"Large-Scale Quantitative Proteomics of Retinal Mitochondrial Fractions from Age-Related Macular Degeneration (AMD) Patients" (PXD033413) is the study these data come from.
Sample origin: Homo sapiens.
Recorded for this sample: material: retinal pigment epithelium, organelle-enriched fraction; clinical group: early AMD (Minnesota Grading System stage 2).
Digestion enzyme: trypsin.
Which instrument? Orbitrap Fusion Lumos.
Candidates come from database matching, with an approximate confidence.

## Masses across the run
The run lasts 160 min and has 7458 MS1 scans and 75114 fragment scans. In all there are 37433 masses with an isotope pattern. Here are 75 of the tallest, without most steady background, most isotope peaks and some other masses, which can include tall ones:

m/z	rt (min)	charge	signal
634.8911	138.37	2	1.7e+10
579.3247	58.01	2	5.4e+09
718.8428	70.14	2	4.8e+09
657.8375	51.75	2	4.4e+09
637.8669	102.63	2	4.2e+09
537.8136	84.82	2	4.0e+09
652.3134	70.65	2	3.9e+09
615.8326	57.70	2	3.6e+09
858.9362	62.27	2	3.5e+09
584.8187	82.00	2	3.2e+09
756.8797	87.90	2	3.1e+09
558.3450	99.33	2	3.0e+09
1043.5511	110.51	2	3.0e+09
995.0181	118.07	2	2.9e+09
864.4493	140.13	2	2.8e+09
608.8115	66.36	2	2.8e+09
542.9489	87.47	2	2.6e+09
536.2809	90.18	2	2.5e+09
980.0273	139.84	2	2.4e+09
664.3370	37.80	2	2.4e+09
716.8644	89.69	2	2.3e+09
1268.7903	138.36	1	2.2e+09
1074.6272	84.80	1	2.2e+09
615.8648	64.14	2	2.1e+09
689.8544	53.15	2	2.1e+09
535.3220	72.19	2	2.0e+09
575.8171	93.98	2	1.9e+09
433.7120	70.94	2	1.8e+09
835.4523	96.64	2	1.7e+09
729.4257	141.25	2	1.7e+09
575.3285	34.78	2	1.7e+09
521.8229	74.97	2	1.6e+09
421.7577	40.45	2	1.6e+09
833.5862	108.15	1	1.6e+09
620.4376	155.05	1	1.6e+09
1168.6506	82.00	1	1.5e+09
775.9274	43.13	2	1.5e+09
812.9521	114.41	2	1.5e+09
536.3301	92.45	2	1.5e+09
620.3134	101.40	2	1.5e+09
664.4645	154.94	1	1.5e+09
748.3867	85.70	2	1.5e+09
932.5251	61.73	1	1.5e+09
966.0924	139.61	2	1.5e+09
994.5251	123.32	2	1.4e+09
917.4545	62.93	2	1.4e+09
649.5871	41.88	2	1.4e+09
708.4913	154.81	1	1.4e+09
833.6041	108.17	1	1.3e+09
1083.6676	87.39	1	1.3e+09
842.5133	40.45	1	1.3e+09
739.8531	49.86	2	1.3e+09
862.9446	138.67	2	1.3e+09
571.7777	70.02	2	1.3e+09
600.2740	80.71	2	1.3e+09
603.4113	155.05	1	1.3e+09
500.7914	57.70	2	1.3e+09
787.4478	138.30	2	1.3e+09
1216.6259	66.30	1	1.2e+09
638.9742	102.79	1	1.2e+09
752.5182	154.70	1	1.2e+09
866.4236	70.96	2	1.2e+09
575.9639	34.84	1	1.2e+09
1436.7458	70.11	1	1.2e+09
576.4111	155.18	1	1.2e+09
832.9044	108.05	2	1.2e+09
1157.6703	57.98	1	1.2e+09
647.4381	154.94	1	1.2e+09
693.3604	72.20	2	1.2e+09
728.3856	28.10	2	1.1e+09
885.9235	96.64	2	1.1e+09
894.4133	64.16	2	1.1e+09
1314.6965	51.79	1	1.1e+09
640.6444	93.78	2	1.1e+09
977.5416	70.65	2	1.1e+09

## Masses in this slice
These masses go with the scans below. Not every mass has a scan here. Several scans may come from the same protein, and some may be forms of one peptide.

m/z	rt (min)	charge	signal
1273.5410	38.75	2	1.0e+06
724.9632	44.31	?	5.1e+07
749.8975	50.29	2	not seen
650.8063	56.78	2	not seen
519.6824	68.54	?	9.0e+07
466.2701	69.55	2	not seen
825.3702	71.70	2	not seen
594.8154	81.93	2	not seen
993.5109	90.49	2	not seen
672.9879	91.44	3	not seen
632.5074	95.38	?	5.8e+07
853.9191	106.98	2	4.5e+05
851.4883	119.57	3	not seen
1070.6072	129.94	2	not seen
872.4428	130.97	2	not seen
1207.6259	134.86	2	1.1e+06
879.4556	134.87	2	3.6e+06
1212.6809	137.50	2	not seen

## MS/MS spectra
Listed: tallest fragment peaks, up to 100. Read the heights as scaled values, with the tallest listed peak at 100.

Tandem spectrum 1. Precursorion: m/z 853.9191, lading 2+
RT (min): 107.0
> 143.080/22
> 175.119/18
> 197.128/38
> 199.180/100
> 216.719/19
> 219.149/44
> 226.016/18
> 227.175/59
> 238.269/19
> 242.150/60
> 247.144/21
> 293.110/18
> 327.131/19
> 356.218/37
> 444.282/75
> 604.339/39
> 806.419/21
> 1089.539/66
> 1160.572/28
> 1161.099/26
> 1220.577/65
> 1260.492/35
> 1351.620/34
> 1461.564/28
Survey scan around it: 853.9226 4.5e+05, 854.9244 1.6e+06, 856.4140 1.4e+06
Labelled peaks: {"1089.539": "y9", "1220.577": "y10", "1351.620": "y11", "227.175": "b2", "356.218": "b3", "199.180": "a2", "242.150": "int LQ"}
Shortlist: {"LLEMMEEVQSLQEK": "fairly confident, 90%"}
Source protein: Myotubularin-related protein 12 (MTMR12, Q9C0I1)

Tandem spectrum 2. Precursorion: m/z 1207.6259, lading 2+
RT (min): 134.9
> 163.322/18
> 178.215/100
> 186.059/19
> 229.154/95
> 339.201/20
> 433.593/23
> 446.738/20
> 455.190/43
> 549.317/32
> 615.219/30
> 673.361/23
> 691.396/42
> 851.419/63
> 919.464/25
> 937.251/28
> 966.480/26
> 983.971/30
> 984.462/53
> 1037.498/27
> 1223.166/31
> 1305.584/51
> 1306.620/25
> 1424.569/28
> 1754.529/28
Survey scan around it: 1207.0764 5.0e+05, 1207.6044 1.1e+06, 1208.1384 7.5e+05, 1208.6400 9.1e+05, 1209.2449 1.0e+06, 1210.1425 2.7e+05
Labelled peaks: {"229.154": "y2", "549.317": "b5", "691.396": "b7", "851.419": "b8", "1305.584": "b12", "339.201": "int PLQ", "455.190": "int PNQD"}
Shortlist: {"GHLQIAAC(cam)PNQDPLQGTTGLIPL": "tentative, 60%"}
Source protein: Superoxide dismutase [Mn], mitochondrial (SOD2, P04179), if the peptide is right

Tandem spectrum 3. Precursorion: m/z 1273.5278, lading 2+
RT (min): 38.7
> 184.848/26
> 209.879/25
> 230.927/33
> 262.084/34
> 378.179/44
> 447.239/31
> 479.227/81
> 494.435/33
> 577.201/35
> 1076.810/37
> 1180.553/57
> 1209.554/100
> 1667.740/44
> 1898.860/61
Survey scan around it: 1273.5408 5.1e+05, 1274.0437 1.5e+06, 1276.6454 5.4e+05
Labelled peaks: {"378.179": "y3", "479.227": "y4", "1180.553": "y11", "1667.740": "y16", "577.201": "b6", "262.084": "int TC(cam)"}
Shortlist: {"GGSC(cam)SQAAC(cam)SNSAQGSDESLITC(cam)KA": "tentative, 60%"}
Source protein: HLA class I histocompatibility antigen, C alpha chain (HLA-C, P10321), if the peptide is right

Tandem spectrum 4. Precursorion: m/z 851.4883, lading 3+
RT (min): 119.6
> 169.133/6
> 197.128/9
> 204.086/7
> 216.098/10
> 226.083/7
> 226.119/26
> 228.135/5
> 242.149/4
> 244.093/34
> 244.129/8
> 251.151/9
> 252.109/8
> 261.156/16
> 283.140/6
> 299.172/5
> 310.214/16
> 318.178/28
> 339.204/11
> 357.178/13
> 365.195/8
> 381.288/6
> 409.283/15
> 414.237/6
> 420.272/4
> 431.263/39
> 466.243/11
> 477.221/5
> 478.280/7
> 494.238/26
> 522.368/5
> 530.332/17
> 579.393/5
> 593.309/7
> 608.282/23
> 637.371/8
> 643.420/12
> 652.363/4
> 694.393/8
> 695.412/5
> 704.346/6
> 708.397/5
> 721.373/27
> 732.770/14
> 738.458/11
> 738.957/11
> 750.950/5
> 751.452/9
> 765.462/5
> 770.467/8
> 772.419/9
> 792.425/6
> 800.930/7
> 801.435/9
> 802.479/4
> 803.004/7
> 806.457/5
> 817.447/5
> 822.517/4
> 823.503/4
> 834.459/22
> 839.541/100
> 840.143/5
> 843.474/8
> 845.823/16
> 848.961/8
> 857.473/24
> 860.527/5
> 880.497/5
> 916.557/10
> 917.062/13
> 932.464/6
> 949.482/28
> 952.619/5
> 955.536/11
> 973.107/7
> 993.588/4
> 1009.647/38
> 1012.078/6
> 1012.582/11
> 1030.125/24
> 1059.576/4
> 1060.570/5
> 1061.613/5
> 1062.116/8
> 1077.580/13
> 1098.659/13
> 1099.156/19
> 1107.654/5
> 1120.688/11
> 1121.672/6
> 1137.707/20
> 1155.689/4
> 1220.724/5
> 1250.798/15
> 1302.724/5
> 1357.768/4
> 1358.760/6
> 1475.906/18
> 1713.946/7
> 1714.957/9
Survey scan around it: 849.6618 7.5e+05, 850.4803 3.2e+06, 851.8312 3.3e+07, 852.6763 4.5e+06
Labelled peaks: {"261.156": "y2", "318.178": "y3", "431.263": "y4", "530.332": "y5", "643.420": "y6", "839.541": "y8", "420.272": "y8(2+)", "952.619": "y9", "1009.647": "y10", "1137.707": "y11", "1250.798": "y12", "1475.906": "y14", "738.458": "y14(2+)", "916.557": "y17(2+)", "973.107": "y18(2+)", "1030.125": "y19(2+)", "1098.659": "y20(2+)", "732.770": "y20(3+)", "770.467": "y21(3+)", "244.093": "b2", "357.178": "b3", "494.238": "b4", "608.282": "b5", "721.373": "b6", "834.459": "b7", "949.482": "b8", "1077.580": "b9", "708.397": "b12(2+)", "772.419": "b13(2+)", "800.930": "b14(2+)", "1713.946": "b15", "857.473": "b15(2+)", "955.536": "b17(2+)", "1012.078": "b18(2+)", "1061.613": "b19(2+)", "244.129": "y2-NH3", "414.237": "y4-NH3", "822.517": "y8-NH3", "1120.688": "y11-NH3", "226.083": "b2-H2O", "704.346": "b6-NH3", "932.464": "b8-NH3", "466.243": "b8-H2O(2+)", "1059.576": "b9-H2O", "792.425": "b14-NH3(2+)", "848.961": "b15-NH3(2+)", "216.098": "a2", "806.457": "a7", "845.823": "precursor-NH3(3+)", "169.133": "int PV-CO", "197.128": "int PV", "226.119": "int PQ", "228.135": "int NL", "242.149": "int QL", "251.151": "int LH", "252.109": "int HN", "299.172": "int LQG", "310.214": "int IPV", "339.204": "int PQL", "365.195": "int LHN", "409.283": "int PVLV", "478.280": "int LHNL", "522.368": "int PVLVL", "579.393": "int PVLVLG", "637.371": "int PQLQGI", "738.957": "y14(2+) iso1", "801.435": "b14(2+) iso1", "917.062": "y17(2+) iso1", "1012.582": "b18(2+) iso1", "1060.570": "b9-H2O iso1", "1062.116": "b19(2+) iso1", "1099.156": "y20(2+) iso1", "1714.957": "b15 iso1"}
Shortlist: {"NELHNLLDKPQLQGIPVLVLGNK": "confident, 99%"}
Source protein: ADP-ribosylation factor-like protein 8A (ARL8A, Q96BM9) (or a close relative)

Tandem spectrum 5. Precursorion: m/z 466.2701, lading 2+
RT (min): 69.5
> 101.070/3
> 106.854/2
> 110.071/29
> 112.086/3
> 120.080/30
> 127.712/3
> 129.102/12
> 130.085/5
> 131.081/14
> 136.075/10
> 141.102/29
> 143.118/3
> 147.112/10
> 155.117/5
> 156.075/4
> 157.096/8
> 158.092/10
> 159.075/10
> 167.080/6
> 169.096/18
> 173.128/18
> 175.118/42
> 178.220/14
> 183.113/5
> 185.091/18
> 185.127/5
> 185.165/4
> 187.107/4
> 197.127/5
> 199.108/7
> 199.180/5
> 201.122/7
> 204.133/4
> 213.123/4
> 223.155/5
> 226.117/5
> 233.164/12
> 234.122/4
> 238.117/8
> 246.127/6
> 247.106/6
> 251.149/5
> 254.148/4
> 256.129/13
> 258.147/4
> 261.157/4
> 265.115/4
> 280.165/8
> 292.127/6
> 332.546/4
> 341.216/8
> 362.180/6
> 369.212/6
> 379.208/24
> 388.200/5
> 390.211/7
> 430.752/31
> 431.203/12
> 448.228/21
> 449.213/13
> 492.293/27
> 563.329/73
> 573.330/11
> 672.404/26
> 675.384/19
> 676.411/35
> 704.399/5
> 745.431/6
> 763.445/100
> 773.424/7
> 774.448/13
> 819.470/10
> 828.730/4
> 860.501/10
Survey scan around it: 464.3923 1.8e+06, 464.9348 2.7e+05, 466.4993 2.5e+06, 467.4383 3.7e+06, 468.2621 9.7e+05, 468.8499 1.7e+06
Labelled peaks: {"175.118": "y1", "379.208": "y3", "492.293": "y4", "563.329": "y5", "676.411": "y6", "763.445": "y7", "860.501": "y8", "430.752": "y8(2+)", "169.096": "b2", "256.129": "b3", "369.212": "b4", "158.092": "y1-NH3", "362.180": "y3-NH3", "745.431": "y7-H2O", "238.117": "b3-H2O", "141.102": "a2", "341.216": "a4", "157.096": "int PS-CO", "167.080": "int PS-H2O", "173.128": "int SI-CO", "183.113": "int SI-H2O", "185.091": "int PS", "185.127": "int IA", "201.122": "int SI", "112.086": "Imm-R-NH3", "120.080": "Imm-F"}
Shortlist: {"APSIALGFR": "confident, 99%"}
Source protein: Major facilitator superfamily domain-containing protein 10 (MFSD10, Q14728)

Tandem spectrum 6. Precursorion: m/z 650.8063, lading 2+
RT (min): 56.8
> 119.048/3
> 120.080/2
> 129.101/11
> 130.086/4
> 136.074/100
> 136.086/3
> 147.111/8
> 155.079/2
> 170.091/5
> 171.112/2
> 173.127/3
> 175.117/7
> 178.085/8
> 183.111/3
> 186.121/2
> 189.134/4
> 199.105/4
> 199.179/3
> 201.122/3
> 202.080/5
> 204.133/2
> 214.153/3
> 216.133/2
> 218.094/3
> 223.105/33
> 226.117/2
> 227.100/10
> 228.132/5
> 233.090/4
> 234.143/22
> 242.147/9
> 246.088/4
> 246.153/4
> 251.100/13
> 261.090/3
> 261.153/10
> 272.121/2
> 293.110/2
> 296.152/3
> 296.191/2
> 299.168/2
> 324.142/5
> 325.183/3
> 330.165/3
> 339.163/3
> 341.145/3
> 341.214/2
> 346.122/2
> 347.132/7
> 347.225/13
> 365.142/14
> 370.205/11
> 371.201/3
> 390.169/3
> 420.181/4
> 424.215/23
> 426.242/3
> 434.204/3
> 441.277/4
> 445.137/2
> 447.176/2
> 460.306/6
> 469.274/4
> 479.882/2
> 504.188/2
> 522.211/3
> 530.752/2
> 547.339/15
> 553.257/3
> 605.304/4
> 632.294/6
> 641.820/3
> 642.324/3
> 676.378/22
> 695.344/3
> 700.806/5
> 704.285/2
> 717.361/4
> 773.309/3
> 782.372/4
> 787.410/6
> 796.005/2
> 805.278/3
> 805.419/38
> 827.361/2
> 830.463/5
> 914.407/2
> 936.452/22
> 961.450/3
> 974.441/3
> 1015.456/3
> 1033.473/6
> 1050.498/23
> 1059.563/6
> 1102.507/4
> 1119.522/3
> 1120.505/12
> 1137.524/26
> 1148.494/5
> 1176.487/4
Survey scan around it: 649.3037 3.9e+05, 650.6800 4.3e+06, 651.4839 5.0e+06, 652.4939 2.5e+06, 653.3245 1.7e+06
Labelled peaks: {"147.111": "y1", "234.143": "y2", "347.225": "y3", "460.306": "y4", "547.339": "y5", "676.378": "y6", "805.419": "y7", "936.452": "y8", "1050.498": "y9", "1137.524": "y10", "251.100": "b2", "365.142": "b3", "129.101": "y1-H2O", "130.086": "y1-NH3", "216.133": "y2-H2O", "787.410": "y7-H2O", "1033.473": "y9-NH3", "1119.522": "y10-H2O", "1120.505": "y10-NH3", "233.090": "b2-H2O", "347.132": "b3-H2O", "223.105": "a2", "173.127": "int SL-CO", "183.111": "int SL-H2O", "201.122": "int SL", "202.080": "int SN", "218.094": "int NM-CO", "246.088": "int NM", "261.090": "int ME", "330.165": "int ESL", "346.122": "int EES", "136.074": "Imm-Y"}
Shortlist: {"YSNMEESLLSK": "confident, 99%"}
Source protein: Phosphatidylinositol 4-kinase alpha (PI4KA, P42356)

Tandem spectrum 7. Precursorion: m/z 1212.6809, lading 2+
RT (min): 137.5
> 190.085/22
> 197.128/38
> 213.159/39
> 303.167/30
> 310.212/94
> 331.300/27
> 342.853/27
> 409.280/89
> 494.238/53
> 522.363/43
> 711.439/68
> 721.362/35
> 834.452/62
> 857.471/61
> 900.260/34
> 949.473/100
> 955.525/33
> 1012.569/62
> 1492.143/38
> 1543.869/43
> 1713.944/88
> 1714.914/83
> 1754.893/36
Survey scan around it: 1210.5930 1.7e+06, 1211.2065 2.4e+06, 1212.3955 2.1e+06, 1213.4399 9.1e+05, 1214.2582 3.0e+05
Relative to scan 4, the neutral mass is about 128.10 Da lighter. Shared peaks include that scan's b4, b6, b7, b8, b15, b15(2+) and b17(2+). Shifted by that mass: scan 4's y3 to 190.085 (y2 here), y4 to 303.167 (y3 here), y8 to 711.439 (y7 here).
Labelled peaks: {"190.085": "y2", "303.167": "y3", "711.439": "y7", "494.238": "b4", "721.362": "b6", "834.452": "b7", "949.473": "b8", "1713.944": "b15", "857.471": "b15(2+)", "955.525": "b17(2+)", "197.128": "int PV", "213.159": "int VL", "310.212": "int IPV", "409.280": "int PVLV", "522.363": "int PVLVL"}
Shortlist: {"NELHNLLDKPQLQGIPVLVLGN": "fairly confident, 90%"}
Source protein: ADP-ribosylation factor-like protein 8A (ARL8A, Q96BM9) (or a close relative)

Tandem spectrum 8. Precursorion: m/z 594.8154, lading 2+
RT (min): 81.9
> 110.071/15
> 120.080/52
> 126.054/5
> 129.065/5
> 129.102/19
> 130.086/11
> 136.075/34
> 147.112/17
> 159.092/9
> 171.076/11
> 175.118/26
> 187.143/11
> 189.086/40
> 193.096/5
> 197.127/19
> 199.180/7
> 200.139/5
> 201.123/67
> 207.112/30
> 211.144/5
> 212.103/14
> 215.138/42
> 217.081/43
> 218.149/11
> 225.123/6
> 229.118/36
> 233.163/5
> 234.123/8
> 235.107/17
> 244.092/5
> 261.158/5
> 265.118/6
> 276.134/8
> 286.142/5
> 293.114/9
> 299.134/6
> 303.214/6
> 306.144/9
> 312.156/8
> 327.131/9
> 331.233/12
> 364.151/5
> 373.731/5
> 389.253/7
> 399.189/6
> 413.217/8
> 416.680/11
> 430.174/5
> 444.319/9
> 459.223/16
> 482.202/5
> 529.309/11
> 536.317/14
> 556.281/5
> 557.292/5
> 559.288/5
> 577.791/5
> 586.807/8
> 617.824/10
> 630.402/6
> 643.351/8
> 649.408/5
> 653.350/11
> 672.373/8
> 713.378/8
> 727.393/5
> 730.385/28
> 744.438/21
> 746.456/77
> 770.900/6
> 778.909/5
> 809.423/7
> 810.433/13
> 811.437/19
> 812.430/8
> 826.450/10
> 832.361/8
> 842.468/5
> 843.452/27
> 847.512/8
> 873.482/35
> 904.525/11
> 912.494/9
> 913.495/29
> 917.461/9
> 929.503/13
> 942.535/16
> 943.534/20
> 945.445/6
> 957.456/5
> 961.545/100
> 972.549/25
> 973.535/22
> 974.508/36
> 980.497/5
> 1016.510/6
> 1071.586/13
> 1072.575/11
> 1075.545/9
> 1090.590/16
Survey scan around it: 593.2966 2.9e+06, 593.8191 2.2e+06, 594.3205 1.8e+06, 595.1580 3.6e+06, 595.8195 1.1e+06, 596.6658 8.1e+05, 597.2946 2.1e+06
Labelled peaks: {"147.112": "y1", "218.149": "y2", "331.233": "y3", "444.319": "y4", "630.402": "y5", "744.438": "y6", "873.482": "y7", "972.549": "y8", "217.081": "b2", "129.102": "y1-H2O", "130.086": "y1-NH3", "200.139": "y2-H2O", "201.123": "y2-NH3", "189.086": "a2", "430.174": "int ENW", "159.092": "Imm-W"}
Shortlist: {"SEVENWLLAK": "confident, 99%"}
Source protein: Transmembrane protein 143 (TMEM143, Q96AN5)

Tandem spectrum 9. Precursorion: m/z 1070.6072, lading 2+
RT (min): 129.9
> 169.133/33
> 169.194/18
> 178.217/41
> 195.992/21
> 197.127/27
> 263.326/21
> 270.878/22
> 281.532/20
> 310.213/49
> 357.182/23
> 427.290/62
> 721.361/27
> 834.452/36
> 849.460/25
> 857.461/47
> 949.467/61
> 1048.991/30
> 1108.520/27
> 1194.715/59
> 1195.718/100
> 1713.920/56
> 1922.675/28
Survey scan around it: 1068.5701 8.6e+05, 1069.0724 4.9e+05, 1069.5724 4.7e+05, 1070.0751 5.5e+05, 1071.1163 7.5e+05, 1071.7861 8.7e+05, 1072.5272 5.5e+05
Compared with scan 7, this peptide measures about 284.15 Da lighter. The peaks in common include scan 7's b6, b7, b8, b15 and b15(2+). Moved by the same mass: scan 7's y7 to 427.290 (y4 here).
Labelled peaks: {"427.290": "y4", "357.182": "b3", "721.361": "b6", "834.452": "b7", "949.467": "b8", "1713.920": "b15", "857.461": "b15(2+)", "310.213": "int IPV"}
Shortlist: {"NELHNLLDKPQLQGIPVLV": "fairly confident, 90%"}
Source protein: ADP-ribosylation factor-like protein 8A (ARL8A, Q96BM9) (or a close relative)

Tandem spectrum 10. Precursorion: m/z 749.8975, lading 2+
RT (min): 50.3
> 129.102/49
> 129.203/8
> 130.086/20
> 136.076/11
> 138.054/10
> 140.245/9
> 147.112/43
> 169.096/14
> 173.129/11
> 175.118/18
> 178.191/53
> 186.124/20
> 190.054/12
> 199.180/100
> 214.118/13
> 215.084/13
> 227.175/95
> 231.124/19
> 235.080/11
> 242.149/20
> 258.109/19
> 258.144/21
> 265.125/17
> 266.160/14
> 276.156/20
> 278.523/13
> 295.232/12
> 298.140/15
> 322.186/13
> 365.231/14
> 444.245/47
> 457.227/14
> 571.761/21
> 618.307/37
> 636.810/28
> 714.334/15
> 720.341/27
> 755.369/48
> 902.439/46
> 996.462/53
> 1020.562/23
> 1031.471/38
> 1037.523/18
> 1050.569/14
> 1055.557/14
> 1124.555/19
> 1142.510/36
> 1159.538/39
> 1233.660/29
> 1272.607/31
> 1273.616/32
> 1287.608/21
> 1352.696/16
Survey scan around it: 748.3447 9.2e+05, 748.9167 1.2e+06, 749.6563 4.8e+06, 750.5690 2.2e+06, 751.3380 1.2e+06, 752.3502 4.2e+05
Labelled peaks: {"147.112": "y1", "276.156": "y2", "444.245": "y4", "618.307": "y6", "755.369": "y7", "902.439": "y8", "1031.471": "y9", "1159.538": "y10", "1272.607": "y11", "636.810": "y11(2+)", "227.175": "b2", "1055.557": "b9", "1352.696": "b12", "129.102": "y1-H2O", "130.086": "y1-NH3", "258.144": "y2-H2O", "1142.510": "y10-NH3", "571.761": "y10-NH3(2+)", "1037.523": "b9-H2O", "199.180": "a2", "169.096": "int PA", "242.149": "int IQ", "258.109": "int QE", "298.140": "int PAE", "1273.616": "y11 iso1"}
Shortlist: {"LLIQEFHSSPAEK": "confident, 99%"}
Source protein: Transmembrane protein 143 (TMEM143, Q96AN5)

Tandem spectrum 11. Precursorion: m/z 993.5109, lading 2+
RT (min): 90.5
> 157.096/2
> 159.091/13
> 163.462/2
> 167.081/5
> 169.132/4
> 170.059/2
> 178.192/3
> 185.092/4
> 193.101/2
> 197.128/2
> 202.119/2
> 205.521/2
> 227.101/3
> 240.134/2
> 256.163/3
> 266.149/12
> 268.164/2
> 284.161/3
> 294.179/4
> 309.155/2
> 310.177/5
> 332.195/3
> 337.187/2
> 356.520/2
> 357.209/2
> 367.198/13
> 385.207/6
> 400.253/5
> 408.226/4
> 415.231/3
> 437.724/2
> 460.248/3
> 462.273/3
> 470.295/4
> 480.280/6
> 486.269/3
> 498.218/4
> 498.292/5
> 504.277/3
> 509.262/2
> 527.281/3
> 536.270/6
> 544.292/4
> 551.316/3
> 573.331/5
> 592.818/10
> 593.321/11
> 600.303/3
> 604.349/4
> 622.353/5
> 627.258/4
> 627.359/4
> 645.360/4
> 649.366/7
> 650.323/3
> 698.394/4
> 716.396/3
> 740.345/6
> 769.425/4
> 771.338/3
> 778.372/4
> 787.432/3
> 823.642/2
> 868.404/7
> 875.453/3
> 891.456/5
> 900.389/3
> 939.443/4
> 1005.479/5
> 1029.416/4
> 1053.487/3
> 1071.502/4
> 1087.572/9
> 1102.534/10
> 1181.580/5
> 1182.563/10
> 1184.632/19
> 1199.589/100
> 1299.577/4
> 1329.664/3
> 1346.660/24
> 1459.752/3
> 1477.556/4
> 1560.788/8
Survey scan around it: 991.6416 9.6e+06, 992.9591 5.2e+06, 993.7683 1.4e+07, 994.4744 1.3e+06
Labelled peaks: {"332.195": "y3", "460.248": "y4", "573.331": "y5", "1005.479": "y9", "1102.534": "y10", "1199.589": "y11", "600.303": "y11(2+)", "1346.660": "y12", "1459.752": "y13", "1560.788": "y14", "240.134": "b3", "527.281": "b6", "787.432": "b8", "1181.580": "y11-H2O", "1182.563": "y11-NH3", "309.155": "b4-H2O", "408.226": "b5-H2O", "509.262": "b6-H2O", "622.353": "b7-H2O", "769.425": "b8-H2O", "157.096": "int PS-CO", "167.081": "int PS-H2O", "185.092": "int PS", "266.149": "int PSV-H2O", "284.161": "int PSV", "385.207": "int PSVT", "498.218": "int PPSSE", "498.292": "int PSVTL", "627.258": "int PPSSEE", "645.360": "int PSVTLF"}
Shortlist: {"AAPSVTLFPPSSEELQANK": "confident, 99%"}
Source protein: Immunoglobulin lambda constant 2 (IGLC2, P0DOY2) (or a close relative)

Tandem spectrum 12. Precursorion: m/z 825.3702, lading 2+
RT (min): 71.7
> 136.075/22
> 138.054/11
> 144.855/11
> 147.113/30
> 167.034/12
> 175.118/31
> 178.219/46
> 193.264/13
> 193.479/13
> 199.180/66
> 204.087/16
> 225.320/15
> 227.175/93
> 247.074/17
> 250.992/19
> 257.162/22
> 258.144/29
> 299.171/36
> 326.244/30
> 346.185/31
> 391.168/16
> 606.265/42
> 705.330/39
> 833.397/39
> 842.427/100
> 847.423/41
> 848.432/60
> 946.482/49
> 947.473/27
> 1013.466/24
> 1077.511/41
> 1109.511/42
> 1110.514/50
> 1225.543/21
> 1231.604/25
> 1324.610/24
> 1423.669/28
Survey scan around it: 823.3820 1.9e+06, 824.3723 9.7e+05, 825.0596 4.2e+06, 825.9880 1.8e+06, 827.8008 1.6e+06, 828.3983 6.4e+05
Labelled peaks: {"175.118": "y1", "346.185": "y3", "606.265": "y5", "705.330": "y6", "833.397": "y7", "946.482": "y8", "1077.511": "y9"}
Shortlist: {"DGTGNQMLQVMENGR": "confident, 99%"}
Source protein: Intermembrane lipid transfer protein VPS13A (VPS13A, Q96RL7)

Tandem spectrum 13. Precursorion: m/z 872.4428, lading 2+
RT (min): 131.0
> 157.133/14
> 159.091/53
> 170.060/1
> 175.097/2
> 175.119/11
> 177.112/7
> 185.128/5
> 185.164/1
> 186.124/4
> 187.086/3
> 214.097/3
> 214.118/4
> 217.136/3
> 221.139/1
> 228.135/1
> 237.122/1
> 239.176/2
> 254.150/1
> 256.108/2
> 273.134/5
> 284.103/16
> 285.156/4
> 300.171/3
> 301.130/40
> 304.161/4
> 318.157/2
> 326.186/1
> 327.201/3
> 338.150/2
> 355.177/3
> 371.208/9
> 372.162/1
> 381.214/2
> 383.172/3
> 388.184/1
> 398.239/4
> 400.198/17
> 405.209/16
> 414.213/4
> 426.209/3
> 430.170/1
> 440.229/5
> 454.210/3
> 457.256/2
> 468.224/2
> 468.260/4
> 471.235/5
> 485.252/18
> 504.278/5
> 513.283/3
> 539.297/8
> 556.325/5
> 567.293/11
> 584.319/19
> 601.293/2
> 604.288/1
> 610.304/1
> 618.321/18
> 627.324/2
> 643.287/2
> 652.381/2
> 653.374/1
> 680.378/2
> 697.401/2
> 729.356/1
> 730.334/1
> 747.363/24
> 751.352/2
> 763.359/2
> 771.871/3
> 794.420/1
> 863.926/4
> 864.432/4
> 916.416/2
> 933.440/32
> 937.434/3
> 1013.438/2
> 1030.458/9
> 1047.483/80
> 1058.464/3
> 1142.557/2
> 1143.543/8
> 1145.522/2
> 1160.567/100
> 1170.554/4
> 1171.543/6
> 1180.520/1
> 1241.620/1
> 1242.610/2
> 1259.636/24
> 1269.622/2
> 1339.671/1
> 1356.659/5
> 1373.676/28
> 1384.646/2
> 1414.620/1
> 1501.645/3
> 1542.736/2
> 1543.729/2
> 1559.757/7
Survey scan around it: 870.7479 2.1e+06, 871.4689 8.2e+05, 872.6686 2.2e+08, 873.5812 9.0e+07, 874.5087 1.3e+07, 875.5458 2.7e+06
Labelled peaks: {"175.119": "y1", "304.161": "y2", "405.209": "y3", "504.278": "y4", "618.321": "y5", "747.363": "y6", "933.440": "y7", "1047.483": "y8", "1160.567": "y9", "1259.636": "y10", "1373.676": "y11", "1559.757": "y12", "185.128": "b2", "371.208": "b3", "485.252": "b4", "584.319": "b5", "697.401": "b6", "1339.671": "b11", "388.184": "y3-NH3", "601.293": "y5-NH3", "729.356": "y6-H2O", "730.334": "y6-NH3", "916.416": "y7-NH3", "1030.458": "y8-NH3", "1142.557": "y9-H2O", "1143.543": "y9-NH3", "1241.620": "y10-H2O", "1242.610": "y10-NH3", "1356.659": "y11-NH3", "1542.736": "y12-NH3", "771.871": "y12-NH3(2+)", "468.224": "b4-NH3", "567.293": "b5-NH3", "680.378": "b6-NH3", "794.420": "b7-NH3", "157.133": "a2", "457.256": "a4", "556.325": "a5", "863.926": "precursor-NH3(2+)", "186.124": "int NV-CO", "214.118": "int NV", "228.135": "int IN", "273.134": "int WN-CO", "300.171": "int IW", "301.130": "int WN", "327.201": "int NVI", "400.198": "int WNV", "414.213": "int IWN", "430.170": "int NWE", "513.283": "int IWNV", "159.091": "Imm-W", "864.432": "precursor-NH3(2+) iso1", "1543.729": "y12-NH3 iso1"}
Shortlist: {"AIWNVINWENVTER": "confident, 99%"}
Source protein: Superoxide dismutase [Mn], mitochondrial (SOD2, P04179)
Probably mixed in: MLSSFNEWFWQDR, charge 2, m/z 873.39; its peaks: y5 751.352, y6 937.434, y8 1180.520, y10 1414.620, y11 1501.645

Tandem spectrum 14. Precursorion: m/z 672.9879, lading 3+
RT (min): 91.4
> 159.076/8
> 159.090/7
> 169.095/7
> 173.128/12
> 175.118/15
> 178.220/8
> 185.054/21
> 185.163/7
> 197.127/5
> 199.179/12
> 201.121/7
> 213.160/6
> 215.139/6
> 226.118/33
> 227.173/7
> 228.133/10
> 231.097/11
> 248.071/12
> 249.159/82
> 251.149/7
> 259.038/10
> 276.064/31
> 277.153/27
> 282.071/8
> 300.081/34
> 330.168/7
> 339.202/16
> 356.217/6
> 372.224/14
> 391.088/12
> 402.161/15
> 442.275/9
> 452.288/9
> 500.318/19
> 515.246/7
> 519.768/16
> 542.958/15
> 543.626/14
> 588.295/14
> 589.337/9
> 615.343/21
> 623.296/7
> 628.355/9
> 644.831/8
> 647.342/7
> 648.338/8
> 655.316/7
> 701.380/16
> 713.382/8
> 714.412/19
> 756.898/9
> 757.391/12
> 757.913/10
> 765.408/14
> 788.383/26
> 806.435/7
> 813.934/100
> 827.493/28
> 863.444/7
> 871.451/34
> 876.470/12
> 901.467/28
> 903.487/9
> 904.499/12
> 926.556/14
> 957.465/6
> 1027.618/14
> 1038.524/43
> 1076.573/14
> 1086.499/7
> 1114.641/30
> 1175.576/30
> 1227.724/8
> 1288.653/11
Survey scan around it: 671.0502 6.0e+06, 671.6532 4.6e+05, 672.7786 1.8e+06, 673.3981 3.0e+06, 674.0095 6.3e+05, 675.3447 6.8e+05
Labelled peaks: {"175.118": "y1", "442.275": "y4", "628.355": "y5", "788.383": "y6", "901.467": "y7", "1038.524": "y8", "519.768": "y8(2+)", "1175.576": "y9", "588.295": "y9(2+)", "644.831": "y10(2+)", "701.380": "y11(2+)", "765.408": "y12(2+)", "813.934": "y13(2+)", "542.958": "y13(3+)", "871.451": "y14(2+)", "276.064": "b2", "391.088": "b3", "756.898": "y12-NH3(2+)", "248.071": "a2", "339.202": "int PQL", "452.288": "int PQLL", "159.090": "Imm-W"}
Shortlist: {"DC(cam)DPQLLHHLC(cam)WGPLR": "confident, 99%"}
Source protein: Phosphatidylinositol 4-kinase alpha (PI4KA, P42356)
Probably mixed in: YIINTADISTVIVDKPQK, charge 3, m/z 673.38; its peaks: b2 277.153, y3 372.224, y4 500.318, y5 615.343, y6 714.412, y7 827.493, y10 1114.641, y11 1227.724

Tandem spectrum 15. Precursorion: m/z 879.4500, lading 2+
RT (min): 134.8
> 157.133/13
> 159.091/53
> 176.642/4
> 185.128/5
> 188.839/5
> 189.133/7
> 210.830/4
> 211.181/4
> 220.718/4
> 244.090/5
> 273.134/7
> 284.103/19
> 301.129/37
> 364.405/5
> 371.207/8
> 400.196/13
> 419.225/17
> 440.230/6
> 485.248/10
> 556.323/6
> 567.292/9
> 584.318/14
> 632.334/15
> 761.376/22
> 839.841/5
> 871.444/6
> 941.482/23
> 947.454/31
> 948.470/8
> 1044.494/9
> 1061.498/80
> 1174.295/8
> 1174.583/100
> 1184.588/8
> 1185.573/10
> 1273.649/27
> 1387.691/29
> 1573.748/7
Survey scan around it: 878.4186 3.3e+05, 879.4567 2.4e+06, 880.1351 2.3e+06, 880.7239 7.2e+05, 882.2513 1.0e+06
Against scan 13, this peptide measures about 14.01 Da heavier. Shared peaks include that scan's b2, b3, b4 and b5. Moved by the same mass: scan 13's y1 to 189.133, y3 to 419.225, y5 to 632.334, y6 to 761.376, y7 to 947.454.
Labelled peaks: {"189.133": "y1", "419.225": "y3", "632.334": "y5", "761.376": "y6", "947.454": "y7", "1061.498": "y8", "1174.583": "y9", "1273.649": "y10", "1387.691": "y11", "185.128": "b2", "371.207": "b3", "485.248": "b4", "584.318": "b5", "567.292": "b5-NH3", "157.133": "a2", "556.323": "a5", "244.090": "int EN", "273.134": "int WN-CO", "301.129": "int WN", "400.196": "int WNV", "159.091": "Imm-W"}
Shortlist: {"AIWNVINWENVTER(me)": "leaning, 80%", "AIWNVINWENVTE(me)R": "doubtful, 10%"}
Too few site-determining ions to place the modification firmly.
Source protein: Superoxide dismutase [Mn], mitochondrial (SOD2, P04179)

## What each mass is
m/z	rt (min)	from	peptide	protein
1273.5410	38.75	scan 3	GGSC(cam)SQAAC(cam)SNSAQGSDESLITC(cam)KA (uncertain)	HLA-C, if the peptide is right
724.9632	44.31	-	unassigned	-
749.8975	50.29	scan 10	LLIQEFHSSPAEK	TMEM143
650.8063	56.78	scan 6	YSNMEESLLSK	PI4KA
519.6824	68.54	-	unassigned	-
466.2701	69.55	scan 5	APSIALGFR	MFSD10
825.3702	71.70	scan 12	DGTGNQMLQVMENGR	VPS13A
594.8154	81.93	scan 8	SEVENWLLAK	TMEM143
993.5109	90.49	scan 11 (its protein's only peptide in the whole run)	AAPSVTLFPPSSEELQANK	IGLC2 (or a close relative) (rests on one peptide)
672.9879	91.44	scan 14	DC(cam)DPQLLHHLC(cam)WGPLR	PI4KA
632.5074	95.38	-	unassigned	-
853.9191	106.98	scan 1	LLEMMEEVQSLQEK	MTMR12
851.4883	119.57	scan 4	NELHNLLDKPQLQGIPVLVLGNK	ARL8A (or a close relative)
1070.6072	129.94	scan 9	NELHNLLDKPQLQGIPVLV	ARL8A (or a close relative)
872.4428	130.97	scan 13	AIWNVINWENVTER	SOD2
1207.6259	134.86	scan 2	GHLQIAAC(cam)PNQDPLQGTTGLIPL (uncertain)	SOD2, if the peptide is right
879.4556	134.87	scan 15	AIWNVINWENVTER(me) (site uncertain)	SOD2
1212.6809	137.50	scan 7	NELHNLLDKPQLQGIPVLVLGN	ARL8A (or a close relative)

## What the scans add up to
- Scans 4, 7 and 9: 3 peptides of ADP-ribosylation factor-like protein 8A (ARL8A, Q96BM9). These scans cover residues 109-131 of its 186 residues. Each could also come from a close relative.
- Scans 6 and 14: 2 peptides of Phosphatidylinositol 4-kinase alpha (PI4KA, P42356). These scans cover residues 197-207 and 1205-1220 of its 2102 residues.
- Scans 8 and 10: 2 peptides of Transmembrane protein 143 (TMEM143, Q96AN5). These scans cover residues 85-97 and 396-405 of its 459 residues.